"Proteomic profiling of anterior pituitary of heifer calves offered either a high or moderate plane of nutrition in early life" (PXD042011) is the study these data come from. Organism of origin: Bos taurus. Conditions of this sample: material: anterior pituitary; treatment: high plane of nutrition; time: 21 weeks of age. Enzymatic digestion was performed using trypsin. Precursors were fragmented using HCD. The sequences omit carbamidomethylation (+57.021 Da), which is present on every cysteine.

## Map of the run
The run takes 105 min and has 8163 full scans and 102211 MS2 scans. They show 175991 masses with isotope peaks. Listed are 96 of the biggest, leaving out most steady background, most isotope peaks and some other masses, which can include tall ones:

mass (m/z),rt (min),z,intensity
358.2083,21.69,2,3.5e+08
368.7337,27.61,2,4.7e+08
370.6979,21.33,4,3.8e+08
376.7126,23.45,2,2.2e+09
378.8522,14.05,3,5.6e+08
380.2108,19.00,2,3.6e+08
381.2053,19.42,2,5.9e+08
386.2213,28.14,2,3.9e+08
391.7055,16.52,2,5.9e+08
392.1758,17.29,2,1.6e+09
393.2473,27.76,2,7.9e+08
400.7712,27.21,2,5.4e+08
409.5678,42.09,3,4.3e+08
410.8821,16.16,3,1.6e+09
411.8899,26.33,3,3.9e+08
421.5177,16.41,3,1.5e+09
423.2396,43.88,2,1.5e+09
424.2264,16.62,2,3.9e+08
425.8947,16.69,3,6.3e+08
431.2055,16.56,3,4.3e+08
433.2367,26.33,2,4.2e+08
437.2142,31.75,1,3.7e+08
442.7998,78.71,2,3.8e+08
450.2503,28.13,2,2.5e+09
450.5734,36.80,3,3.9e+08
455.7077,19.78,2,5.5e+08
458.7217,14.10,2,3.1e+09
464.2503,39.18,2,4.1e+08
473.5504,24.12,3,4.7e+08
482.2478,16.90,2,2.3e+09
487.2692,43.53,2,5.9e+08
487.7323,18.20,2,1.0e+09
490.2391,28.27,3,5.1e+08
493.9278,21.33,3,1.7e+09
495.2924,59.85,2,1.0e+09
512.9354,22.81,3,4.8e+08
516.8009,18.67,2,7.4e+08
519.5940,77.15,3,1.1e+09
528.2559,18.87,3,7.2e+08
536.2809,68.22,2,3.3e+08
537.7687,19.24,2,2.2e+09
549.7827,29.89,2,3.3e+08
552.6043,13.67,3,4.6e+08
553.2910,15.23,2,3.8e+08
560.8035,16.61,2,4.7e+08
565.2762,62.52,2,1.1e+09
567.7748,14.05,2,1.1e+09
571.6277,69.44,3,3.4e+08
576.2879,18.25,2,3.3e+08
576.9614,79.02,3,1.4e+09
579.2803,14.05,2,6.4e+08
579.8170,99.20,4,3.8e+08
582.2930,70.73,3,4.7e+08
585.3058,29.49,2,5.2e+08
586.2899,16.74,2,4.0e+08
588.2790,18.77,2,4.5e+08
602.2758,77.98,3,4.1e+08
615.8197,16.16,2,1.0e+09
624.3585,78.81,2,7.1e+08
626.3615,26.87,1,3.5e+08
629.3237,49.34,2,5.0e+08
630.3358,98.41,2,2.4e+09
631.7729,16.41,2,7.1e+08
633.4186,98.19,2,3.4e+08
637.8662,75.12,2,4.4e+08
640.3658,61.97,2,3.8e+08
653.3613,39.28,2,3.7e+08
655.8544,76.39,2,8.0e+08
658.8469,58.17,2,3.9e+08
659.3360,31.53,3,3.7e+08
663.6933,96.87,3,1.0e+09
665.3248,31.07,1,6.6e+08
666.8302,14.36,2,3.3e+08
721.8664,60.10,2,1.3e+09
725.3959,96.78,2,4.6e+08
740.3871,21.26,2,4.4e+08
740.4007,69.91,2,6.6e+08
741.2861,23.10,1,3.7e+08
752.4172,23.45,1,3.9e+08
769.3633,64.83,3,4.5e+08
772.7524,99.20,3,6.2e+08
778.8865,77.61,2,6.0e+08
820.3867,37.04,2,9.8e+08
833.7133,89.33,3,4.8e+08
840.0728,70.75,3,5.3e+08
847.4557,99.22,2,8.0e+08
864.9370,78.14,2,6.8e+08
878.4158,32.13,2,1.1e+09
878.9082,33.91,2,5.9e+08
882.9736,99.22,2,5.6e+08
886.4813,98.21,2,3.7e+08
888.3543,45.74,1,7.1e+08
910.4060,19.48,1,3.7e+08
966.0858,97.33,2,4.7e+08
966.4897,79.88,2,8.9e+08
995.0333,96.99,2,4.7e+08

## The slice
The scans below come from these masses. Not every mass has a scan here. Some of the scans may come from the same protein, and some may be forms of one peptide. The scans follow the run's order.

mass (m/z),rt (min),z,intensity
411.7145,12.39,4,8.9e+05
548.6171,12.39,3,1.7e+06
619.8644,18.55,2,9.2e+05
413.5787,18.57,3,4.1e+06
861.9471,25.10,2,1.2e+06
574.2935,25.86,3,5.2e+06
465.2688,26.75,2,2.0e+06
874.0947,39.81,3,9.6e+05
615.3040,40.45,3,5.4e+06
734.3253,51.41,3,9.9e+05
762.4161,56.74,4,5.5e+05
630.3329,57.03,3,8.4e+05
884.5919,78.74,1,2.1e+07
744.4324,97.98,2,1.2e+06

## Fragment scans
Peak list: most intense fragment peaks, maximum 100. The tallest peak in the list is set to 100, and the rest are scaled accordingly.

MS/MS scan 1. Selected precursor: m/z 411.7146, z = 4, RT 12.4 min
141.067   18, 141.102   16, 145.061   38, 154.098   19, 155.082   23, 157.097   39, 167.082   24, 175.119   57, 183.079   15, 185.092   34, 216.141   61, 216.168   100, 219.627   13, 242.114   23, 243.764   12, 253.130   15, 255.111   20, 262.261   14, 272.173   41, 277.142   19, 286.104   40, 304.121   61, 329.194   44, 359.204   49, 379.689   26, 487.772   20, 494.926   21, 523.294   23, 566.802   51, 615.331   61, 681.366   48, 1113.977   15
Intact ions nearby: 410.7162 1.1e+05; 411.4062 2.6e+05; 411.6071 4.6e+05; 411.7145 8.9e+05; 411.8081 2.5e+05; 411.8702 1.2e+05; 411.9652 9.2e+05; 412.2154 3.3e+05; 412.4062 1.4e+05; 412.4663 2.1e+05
Matched peaks:
| m/z | ion |
|---|---|
| 145.061 | b2 |
| 175.119 | y1 |
| 255.111 | b3-H2O |
| 359.204 | y3 |
| 487.772 | y9++ |
| 523.294 | y10++ |
| 566.802 | y11++ |
| 615.331 | y12++ |
| 681.366 | y7 |
Proposed peptide: GSQAAPSAHRPGPAPSR (0.99)
From: Treacle ribosome biogenesis factor 1 (TCOF1, E1BHU1)

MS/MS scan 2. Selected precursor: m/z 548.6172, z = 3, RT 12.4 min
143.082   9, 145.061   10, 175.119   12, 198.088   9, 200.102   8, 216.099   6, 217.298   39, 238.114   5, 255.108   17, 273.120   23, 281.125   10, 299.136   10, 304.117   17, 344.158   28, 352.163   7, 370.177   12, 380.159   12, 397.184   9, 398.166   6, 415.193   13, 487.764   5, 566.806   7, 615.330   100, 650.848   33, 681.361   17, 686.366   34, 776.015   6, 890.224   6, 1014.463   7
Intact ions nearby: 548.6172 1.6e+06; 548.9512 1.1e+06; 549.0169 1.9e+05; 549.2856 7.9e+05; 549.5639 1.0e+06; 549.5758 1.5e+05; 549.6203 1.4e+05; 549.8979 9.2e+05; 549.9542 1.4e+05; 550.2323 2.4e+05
The same neutral mass as scan 1, at another charge and at about the same time. Shared peaks include scan 1's b2, y1, y9++, y11++ and y12++.
Matched peaks:
| m/z | ion |
|---|---|
| 143.082 | internal-AA |
| 145.061 | b2 |
| 175.119 | y1 |
| 198.088 | internal-SQ-H2O |
| 200.102 | internal-QA |
| 216.099 | internal-SQ |
| 255.108 | b3-H2O |
| 273.120 | b3 |
| 344.158 | b4 |
| 397.184 | b5-H2O |
| 398.166 | b5-NH3 |
| 415.193 | b5 |
| 487.764 | y9++ |
| 566.806 | y11++ |
| 615.330 | y12++ |
| 650.848 | y13++ |
| 686.366 | y14++ |
Proposed peptide: GSQAAPSAHRPGPAPSR (0.99)
From: Treacle ribosome biogenesis factor 1 (TCOF1, E1BHU1)

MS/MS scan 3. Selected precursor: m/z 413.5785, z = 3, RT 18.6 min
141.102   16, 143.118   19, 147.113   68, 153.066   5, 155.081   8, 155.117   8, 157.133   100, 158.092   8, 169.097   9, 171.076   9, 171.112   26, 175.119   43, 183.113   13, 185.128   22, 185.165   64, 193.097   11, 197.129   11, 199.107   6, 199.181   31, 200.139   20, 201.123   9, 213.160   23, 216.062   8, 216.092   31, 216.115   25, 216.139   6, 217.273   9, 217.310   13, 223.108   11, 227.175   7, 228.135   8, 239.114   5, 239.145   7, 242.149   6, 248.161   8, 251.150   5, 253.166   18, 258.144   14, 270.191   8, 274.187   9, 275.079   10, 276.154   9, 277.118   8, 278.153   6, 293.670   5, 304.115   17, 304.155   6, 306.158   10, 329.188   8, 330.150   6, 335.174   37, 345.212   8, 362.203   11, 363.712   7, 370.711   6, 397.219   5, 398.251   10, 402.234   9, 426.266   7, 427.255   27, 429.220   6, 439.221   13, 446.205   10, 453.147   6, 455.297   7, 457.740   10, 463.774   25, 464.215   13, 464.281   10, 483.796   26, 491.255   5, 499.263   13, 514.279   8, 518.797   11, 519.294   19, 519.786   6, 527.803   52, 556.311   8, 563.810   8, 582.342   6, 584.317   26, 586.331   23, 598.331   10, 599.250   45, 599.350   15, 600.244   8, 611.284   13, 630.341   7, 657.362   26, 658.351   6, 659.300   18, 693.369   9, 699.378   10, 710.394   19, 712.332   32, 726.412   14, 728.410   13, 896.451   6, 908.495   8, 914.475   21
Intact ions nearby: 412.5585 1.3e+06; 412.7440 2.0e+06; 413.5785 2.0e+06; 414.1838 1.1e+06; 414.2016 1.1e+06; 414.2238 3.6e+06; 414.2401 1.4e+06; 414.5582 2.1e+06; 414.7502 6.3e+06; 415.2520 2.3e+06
Matched peaks:
| m/z | ion |
|---|---|
| 147.113 | y1 |
| 157.133 | a2 |
| 185.128 | b2 |
| 248.161 | y2 |
| 345.212 | y3 |
| 398.251 | internal-QIR |
| 402.234 | y4 |
| 463.774 | y9++ |
| 518.797 | y10-H2O++ |
| 519.294 | y10-NH3++ |
| 527.803 | y10++ |
| 657.362 | y7 |
Proposed peptide: ALQIRPASGPTK (0.99)
From: Treacle ribosome biogenesis factor 1 (TCOF1, E1BHU1)

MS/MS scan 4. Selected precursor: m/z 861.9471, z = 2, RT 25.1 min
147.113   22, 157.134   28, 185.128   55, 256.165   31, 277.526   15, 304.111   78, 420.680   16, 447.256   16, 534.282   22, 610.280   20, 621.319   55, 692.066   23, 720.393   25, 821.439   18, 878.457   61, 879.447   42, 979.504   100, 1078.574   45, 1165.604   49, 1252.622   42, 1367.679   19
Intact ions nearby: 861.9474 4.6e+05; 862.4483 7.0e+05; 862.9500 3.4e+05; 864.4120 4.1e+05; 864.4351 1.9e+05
Matched peaks:
| m/z | ion |
|---|---|
| 147.113 | y1 |
| 157.134 | a2 |
| 185.128 | b2 |
| 256.165 | b3 |
| 447.256 | y4 |
| 534.282 | y5 |
| 621.319 | y6 |
| 720.393 | y7 |
| 821.439 | y8 |
| 878.457 | y9 |
| 979.504 | y10 |
| 1078.574 | y11 |
| 1165.604 | y12 |
Proposed peptide: LAATNSSVTGTVSSSNVK (0.99)
From: Treacle ribosome biogenesis factor 1 (TCOF1, E1BHU1)

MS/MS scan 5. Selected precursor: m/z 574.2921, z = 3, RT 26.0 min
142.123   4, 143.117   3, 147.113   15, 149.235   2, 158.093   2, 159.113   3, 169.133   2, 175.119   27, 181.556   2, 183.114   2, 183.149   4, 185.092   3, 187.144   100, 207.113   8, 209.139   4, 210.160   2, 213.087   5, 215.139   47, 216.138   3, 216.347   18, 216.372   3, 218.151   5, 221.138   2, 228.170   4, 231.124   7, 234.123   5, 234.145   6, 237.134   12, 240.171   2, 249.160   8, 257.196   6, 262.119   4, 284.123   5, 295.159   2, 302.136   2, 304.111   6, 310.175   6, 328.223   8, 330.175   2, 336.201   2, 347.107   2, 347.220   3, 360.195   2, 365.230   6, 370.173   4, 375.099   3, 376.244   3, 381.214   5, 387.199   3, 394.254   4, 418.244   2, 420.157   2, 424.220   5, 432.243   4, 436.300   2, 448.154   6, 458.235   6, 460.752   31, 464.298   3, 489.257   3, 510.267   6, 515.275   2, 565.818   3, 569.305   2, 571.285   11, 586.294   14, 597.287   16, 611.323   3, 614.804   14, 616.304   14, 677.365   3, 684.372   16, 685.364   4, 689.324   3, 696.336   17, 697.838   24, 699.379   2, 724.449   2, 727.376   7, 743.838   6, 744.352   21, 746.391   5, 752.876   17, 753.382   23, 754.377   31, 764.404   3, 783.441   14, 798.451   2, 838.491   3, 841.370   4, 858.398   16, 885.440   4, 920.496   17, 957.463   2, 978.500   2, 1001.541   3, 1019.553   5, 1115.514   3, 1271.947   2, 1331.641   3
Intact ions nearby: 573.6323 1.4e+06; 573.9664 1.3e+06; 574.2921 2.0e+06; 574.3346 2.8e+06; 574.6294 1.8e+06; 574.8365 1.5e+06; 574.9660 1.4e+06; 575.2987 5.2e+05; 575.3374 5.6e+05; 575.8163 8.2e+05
Matched peaks:
| m/z | ion |
|---|---|
| 147.113 | y1 |
| 216.138 | y2-H2O |
| 234.145 | y2 |
| 240.171 | b2-NH3 |
| 257.196 | b2 |
| 295.159 | b5-NH3++ |
| 376.244 | b3-H2O |
| 381.214 | y3 |
| 394.254 | b3 |
| 432.243 | b8++ |
| 489.257 | b9++ |
| 597.287 | y5 |
| 677.365 | b6 |
| 744.352 | y6 |
| 746.391 | b7-H2O |
| 764.404 | b7 |
| 841.370 | y7-NH3 |
| 858.398 | y7 |
| 957.463 | y8 |
Proposed peptide: KKHPDASVNFSEFSK (0.99)
From: High mobility group protein B1 (HMGB1, P10103)

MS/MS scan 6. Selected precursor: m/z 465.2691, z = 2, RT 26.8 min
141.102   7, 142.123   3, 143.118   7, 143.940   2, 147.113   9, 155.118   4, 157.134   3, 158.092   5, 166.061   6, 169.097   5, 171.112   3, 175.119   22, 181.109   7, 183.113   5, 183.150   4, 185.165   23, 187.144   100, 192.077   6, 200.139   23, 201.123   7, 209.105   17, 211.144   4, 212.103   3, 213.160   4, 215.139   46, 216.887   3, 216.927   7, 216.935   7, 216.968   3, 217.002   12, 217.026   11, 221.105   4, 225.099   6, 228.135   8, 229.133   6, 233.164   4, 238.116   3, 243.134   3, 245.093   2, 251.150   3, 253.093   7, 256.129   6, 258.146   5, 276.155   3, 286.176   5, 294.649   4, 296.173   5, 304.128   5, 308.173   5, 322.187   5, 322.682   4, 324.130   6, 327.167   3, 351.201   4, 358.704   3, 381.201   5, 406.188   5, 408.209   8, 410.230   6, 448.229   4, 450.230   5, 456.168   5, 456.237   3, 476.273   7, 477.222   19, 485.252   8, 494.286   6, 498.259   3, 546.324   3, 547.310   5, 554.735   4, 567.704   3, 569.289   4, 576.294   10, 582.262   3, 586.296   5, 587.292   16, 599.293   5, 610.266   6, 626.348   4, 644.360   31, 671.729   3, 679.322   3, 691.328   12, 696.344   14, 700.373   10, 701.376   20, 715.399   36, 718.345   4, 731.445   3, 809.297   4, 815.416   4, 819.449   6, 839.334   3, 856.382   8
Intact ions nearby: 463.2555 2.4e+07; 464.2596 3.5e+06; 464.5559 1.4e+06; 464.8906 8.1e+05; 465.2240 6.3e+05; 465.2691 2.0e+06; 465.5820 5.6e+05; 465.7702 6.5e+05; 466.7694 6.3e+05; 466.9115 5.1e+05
Matched peaks:
| m/z | ion |
|---|---|
| 147.113 | y1 |
| 187.144 | a2 |
| 215.139 | b2 |
| 238.116 | internal-PAS-H2O |
| 256.129 | internal-PAS |
| 258.146 | y2-H2O |
| 276.155 | y2 |
| 286.176 | b3 |
| 322.682 | y6++ |
| 327.167 | internal-APAS |
| 476.273 | y4 |
| 498.259 | internal-PASLE |
| 547.310 | y5 |
| 626.348 | y6-H2O |
| 644.360 | y6 |
| 715.399 | y7 |
Proposed peptide: TLAPASLEK (0.99)
From: Treacle ribosome biogenesis factor 1 (TCOF1, E1BHU1)
Looks chimeric with: SHRLPLDVACAR, charge 3, m/z 465.58; its peaks: y1 175.119, b2 225.099, b3 381.201, y3 406.188, y4 477.222, b4 494.286, y5 576.294, b7 819.449

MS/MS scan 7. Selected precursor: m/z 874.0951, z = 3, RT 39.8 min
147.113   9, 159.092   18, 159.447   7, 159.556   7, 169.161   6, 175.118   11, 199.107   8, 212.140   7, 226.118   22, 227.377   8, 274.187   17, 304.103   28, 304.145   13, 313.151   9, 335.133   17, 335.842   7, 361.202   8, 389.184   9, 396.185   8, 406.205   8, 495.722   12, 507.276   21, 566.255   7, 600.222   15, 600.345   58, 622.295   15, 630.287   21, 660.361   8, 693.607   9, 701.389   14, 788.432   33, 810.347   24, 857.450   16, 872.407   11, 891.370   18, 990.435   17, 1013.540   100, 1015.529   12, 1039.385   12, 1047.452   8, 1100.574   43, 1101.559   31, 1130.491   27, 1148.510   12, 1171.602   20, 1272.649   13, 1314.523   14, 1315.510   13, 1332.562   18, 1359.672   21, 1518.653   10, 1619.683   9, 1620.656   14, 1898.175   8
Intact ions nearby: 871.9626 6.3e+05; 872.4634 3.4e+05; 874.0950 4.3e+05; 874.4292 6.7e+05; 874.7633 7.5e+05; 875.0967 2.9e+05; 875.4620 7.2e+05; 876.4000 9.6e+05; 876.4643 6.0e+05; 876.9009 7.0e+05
Matched peaks:
| m/z | ion |
|---|---|
| 175.118 | y1 |
| 199.107 | b2 |
| 226.118 | internal-PQ |
| 274.187 | y2 |
| 313.151 | internal-SPQ |
| 507.276 | y9++ |
| 600.345 | y5 |
| 701.389 | y6 |
| 788.432 | y7 |
| 891.370 | b10 |
| 990.435 | b11 |
| 1013.540 | y9 |
| 1047.452 | b12 |
| 1100.574 | y10 |
| 1130.491 | b13-H2O |
| 1148.510 | b13 |
| 1171.602 | y11 |
| 1272.649 | y12 |
| 1359.672 | y13 |
Proposed peptide: TPSSSGTDSAVGTLSTASPQSTPTQVR (0.99)
From: Treacle ribosome biogenesis factor 1 (TCOF1, E1BHU1)

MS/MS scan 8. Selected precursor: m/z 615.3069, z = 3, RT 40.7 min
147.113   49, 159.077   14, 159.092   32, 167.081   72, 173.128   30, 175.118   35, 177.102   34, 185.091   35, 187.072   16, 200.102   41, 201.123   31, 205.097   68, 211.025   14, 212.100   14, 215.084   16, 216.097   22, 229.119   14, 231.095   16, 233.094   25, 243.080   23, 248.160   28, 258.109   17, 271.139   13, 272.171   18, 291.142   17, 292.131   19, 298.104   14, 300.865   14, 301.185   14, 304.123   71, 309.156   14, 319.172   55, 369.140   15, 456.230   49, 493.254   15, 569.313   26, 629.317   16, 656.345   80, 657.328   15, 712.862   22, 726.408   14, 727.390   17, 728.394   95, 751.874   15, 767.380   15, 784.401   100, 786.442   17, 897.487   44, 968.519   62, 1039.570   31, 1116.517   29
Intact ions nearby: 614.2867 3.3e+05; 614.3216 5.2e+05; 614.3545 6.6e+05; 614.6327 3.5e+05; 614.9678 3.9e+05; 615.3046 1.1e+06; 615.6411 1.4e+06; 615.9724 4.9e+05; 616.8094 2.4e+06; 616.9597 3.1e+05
Matched peaks:
| m/z | ion |
|---|---|
| 159.077 | internal-GE-CO |
| 173.128 | internal-SL-CO |
| 175.118 | y1 |
| 177.102 | a2 |
| 187.072 | internal-GE |
| 200.102 | internal-AQ |
| 201.123 | internal-SL |
| 205.097 | b2 |
| 216.097 | internal-SQ |
| 258.109 | internal-GEA |
| 271.139 | internal-AQA |
| 292.131 | b3 |
| 319.172 | y3 |
| 456.230 | y4 |
| 569.313 | y5 |
| 656.345 | y6 |
| 712.862 | y14++ |
| 767.380 | y7-NH3 |
| 784.401 | y7 |
| 897.487 | y8 |
| 968.519 | y9 |
| 1039.570 | y10 |
Proposed peptide: FGSQGEAQAAIQSLHGSR (0.99)
From: CUGBP Elav-like family member 6 (CELF6, A0ABI0NSZ3)

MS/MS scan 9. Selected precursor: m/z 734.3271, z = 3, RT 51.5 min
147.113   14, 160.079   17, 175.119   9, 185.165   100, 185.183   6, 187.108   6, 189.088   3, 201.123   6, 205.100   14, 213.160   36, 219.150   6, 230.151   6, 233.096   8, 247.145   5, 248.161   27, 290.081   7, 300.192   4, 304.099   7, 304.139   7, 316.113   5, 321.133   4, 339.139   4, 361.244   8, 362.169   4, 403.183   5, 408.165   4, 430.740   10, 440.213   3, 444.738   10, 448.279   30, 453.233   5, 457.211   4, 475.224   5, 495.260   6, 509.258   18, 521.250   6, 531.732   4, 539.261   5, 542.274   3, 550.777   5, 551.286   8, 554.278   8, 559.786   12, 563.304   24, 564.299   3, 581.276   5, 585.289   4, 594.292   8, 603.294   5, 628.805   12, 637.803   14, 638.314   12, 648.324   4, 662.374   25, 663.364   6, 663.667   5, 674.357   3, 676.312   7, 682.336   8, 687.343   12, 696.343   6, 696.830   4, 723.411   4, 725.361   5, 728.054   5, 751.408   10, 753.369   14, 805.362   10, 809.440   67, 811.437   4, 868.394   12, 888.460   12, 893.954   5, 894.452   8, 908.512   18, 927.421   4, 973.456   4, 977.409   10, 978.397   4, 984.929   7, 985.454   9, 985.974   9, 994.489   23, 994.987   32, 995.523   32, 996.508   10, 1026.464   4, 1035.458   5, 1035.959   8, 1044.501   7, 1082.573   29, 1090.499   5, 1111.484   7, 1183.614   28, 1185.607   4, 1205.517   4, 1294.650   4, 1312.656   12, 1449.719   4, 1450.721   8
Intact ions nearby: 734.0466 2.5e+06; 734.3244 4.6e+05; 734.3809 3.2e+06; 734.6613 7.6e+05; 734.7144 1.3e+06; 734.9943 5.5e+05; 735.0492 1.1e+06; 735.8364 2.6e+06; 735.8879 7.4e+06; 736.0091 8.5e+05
Matched peaks:
| m/z | ion |
|---|---|
| 175.119 | y1 |
| 205.100 | a2 |
| 233.096 | b2 |
| 453.233 | y3 |
| 554.278 | y4 |
| 682.336 | y5 |
| 753.369 | y6 |
| 868.394 | y7 |
| 927.421 | y15++ |
| 977.409 | b8 |
| 984.929 | y16++ |
| 1026.464 | y17-H2O++ |
| 1035.458 | y17++ |
| 1035.959 | y17++ isotope |
| 1090.499 | b9 |
| 1111.484 | y9 |
| 1205.517 | b10 |
Proposed peptide: MTDTERDQIDQDAQTFMR (0.90)
From: Syntaxin-18 (STX18, A5PJR7)
Looks chimeric with: LVSNHSLHETSSVFVDSLTK, charge 3, m/z 734.05; its peaks: y1 147.113, b2 213.160, y2 248.161, b3 300.192, y3 361.244, y4 448.279, y5 563.304, y6 662.374, b7 751.408, y7 809.440, y8 908.512, y10 1082.573, y13 1449.719

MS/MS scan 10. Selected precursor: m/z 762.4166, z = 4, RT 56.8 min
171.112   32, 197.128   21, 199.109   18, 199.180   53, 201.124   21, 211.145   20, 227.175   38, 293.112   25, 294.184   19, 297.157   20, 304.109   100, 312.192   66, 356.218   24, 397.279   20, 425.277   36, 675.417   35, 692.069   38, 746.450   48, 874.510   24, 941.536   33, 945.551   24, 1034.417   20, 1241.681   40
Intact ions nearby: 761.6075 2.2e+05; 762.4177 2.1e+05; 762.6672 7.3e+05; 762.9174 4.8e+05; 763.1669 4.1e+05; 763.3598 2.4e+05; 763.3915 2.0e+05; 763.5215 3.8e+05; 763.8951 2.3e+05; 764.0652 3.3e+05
Matched peaks:
| m/z | ion |
|---|---|
| 171.112 | a2 |
| 199.109 | b2 |
| 199.180 | internal-LI-CO |
| 211.145 | internal-PL |
| 227.175 | internal-LI |
| 294.184 | b3-H2O |
| 297.157 | internal-PAQ |
| 312.192 | b3 |
| 397.279 | a4 |
| 425.277 | b4 |
| 675.417 | y6 |
| 746.450 | y7 |
| 874.510 | y8 |
| 945.551 | y9 |
| 1241.681 | y12 |
Proposed peptide: TPLIFVDPNRSPAGPAATPAQAQATGTLRK (0.90)
From: Treacle ribosome biogenesis factor 1 (TCOF1, E1BHU1)

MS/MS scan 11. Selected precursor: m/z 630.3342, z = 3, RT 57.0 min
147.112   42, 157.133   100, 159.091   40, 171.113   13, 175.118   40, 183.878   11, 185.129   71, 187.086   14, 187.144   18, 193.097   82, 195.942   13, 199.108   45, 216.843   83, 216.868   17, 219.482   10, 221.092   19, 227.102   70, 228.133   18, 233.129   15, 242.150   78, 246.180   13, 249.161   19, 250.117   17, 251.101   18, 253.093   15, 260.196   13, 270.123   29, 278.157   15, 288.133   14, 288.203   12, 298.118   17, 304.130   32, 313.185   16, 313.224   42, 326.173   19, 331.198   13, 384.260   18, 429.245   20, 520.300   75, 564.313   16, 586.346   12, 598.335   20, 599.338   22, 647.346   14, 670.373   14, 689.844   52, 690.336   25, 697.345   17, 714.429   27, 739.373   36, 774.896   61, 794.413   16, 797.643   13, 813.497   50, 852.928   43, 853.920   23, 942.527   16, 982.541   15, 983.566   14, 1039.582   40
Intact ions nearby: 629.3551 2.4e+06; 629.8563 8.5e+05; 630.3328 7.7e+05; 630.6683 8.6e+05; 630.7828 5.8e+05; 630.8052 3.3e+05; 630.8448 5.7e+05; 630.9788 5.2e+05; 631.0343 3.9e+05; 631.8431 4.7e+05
Matched peaks:
| m/z | ion |
|---|---|
| 157.133 | a2 |
| 175.118 | y1 |
| 185.129 | b2 |
| 228.133 | internal-GVA |
| 242.150 | b3 |
| 564.313 | y4 |
| 689.844 | y13++ |
| 739.373 | y14++ |
| 774.896 | y15++ |
| 852.928 | y17++ |
Proposed peptide: ALGVAVGGGVEGSRDELFR (0.90)
From: Syntaxin-18 (STX18, A5PJR7)

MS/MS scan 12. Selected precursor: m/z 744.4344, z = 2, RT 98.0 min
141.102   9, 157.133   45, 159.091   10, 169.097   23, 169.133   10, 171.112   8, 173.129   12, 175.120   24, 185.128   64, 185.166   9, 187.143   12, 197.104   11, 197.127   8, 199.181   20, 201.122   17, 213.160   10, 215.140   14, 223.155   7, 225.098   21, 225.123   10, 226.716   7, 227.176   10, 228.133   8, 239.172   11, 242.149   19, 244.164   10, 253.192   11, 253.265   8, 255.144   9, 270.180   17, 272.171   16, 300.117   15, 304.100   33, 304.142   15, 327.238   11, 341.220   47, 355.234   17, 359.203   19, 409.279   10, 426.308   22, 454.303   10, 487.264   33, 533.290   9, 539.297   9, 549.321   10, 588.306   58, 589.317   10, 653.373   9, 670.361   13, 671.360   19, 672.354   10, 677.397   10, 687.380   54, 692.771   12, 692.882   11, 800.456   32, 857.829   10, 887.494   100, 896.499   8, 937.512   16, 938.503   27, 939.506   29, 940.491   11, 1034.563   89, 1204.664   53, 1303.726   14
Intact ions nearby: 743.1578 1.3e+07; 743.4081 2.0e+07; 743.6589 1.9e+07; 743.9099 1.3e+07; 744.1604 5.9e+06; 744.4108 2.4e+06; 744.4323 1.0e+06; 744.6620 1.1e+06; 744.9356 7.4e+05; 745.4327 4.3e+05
Matched peaks:
| m/z | ion |
|---|---|
| 157.133 | a2 |
| 171.112 | internal-GL |
| 173.129 | internal-SL-CO |
| 175.120 | y1 |
| 185.128 | b2 |
| 185.166 | internal-LV-CO |
| 201.122 | internal-SL |
| 213.160 | internal-LV |
| 255.144 | y2-NH3 |
| 270.180 | internal-LVG |
| 272.171 | y2 |
| 341.220 | b4 |
| 359.203 | y3 |
| 426.308 | a5 |
| 454.303 | b5 |
| 487.264 | y5 |
| 588.306 | y6 |
| 670.361 | y7-NH3 |
| 687.380 | y7 |
| 800.456 | y8 |
| 887.494 | y9 |
| 1034.563 | y10 |
| 1204.664 | y12 |
| 1303.726 | y13 |
Proposed peptide: ALVGLFSLVTGASPR (0.99)
From: Glutamine-dependent NAD(+) synthetase (NADSYN1, Q3ZBF0)

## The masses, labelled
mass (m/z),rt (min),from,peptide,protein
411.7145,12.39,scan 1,GSQAAPSAHRPGPAPSR,TCOF1
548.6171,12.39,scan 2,GSQAAPSAHRPGPAPSR,TCOF1
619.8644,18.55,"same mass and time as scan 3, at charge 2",ALQIRPASGPTK,TCOF1
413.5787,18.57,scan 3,ALQIRPASGPTK,TCOF1
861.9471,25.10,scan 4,LAATNSSVTGTVSSSNVK,TCOF1
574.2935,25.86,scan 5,KKHPDASVNFSEFSK,HMGB1
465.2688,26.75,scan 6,TLAPASLEK,TCOF1
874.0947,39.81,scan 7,TPSSSGTDSAVGTLSTASPQSTPTQVR,TCOF1
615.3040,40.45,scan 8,FGSQGEAQAAIQSLHGSR,CELF6
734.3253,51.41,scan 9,MTDTERDQIDQDAQTFMR,STX18
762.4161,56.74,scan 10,TPLIFVDPNRSPAGPAATPAQAQATGTLRK,TCOF1
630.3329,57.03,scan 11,ALGVAVGGGVEGSRDELFR,STX18
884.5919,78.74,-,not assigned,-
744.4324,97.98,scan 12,ALVGLFSLVTGASPR,NADSYN1

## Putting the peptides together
- Scans 1, 2, 3, 4, 6, 7 and 10: 6 peptides of Treacle ribosome biogenesis factor 1 (TCOF1, E1BHU1). These scans cover residues 108-125, 510-521, 903-911, 932-961, 1065-1091 and 1139-1155 of its 1458 residues.
- Scans 9 and 11: 2 peptides of Syntaxin-18 (STX18, A5PJR7). These scans cover residues 22-40 and 88-105 of its 335 residues.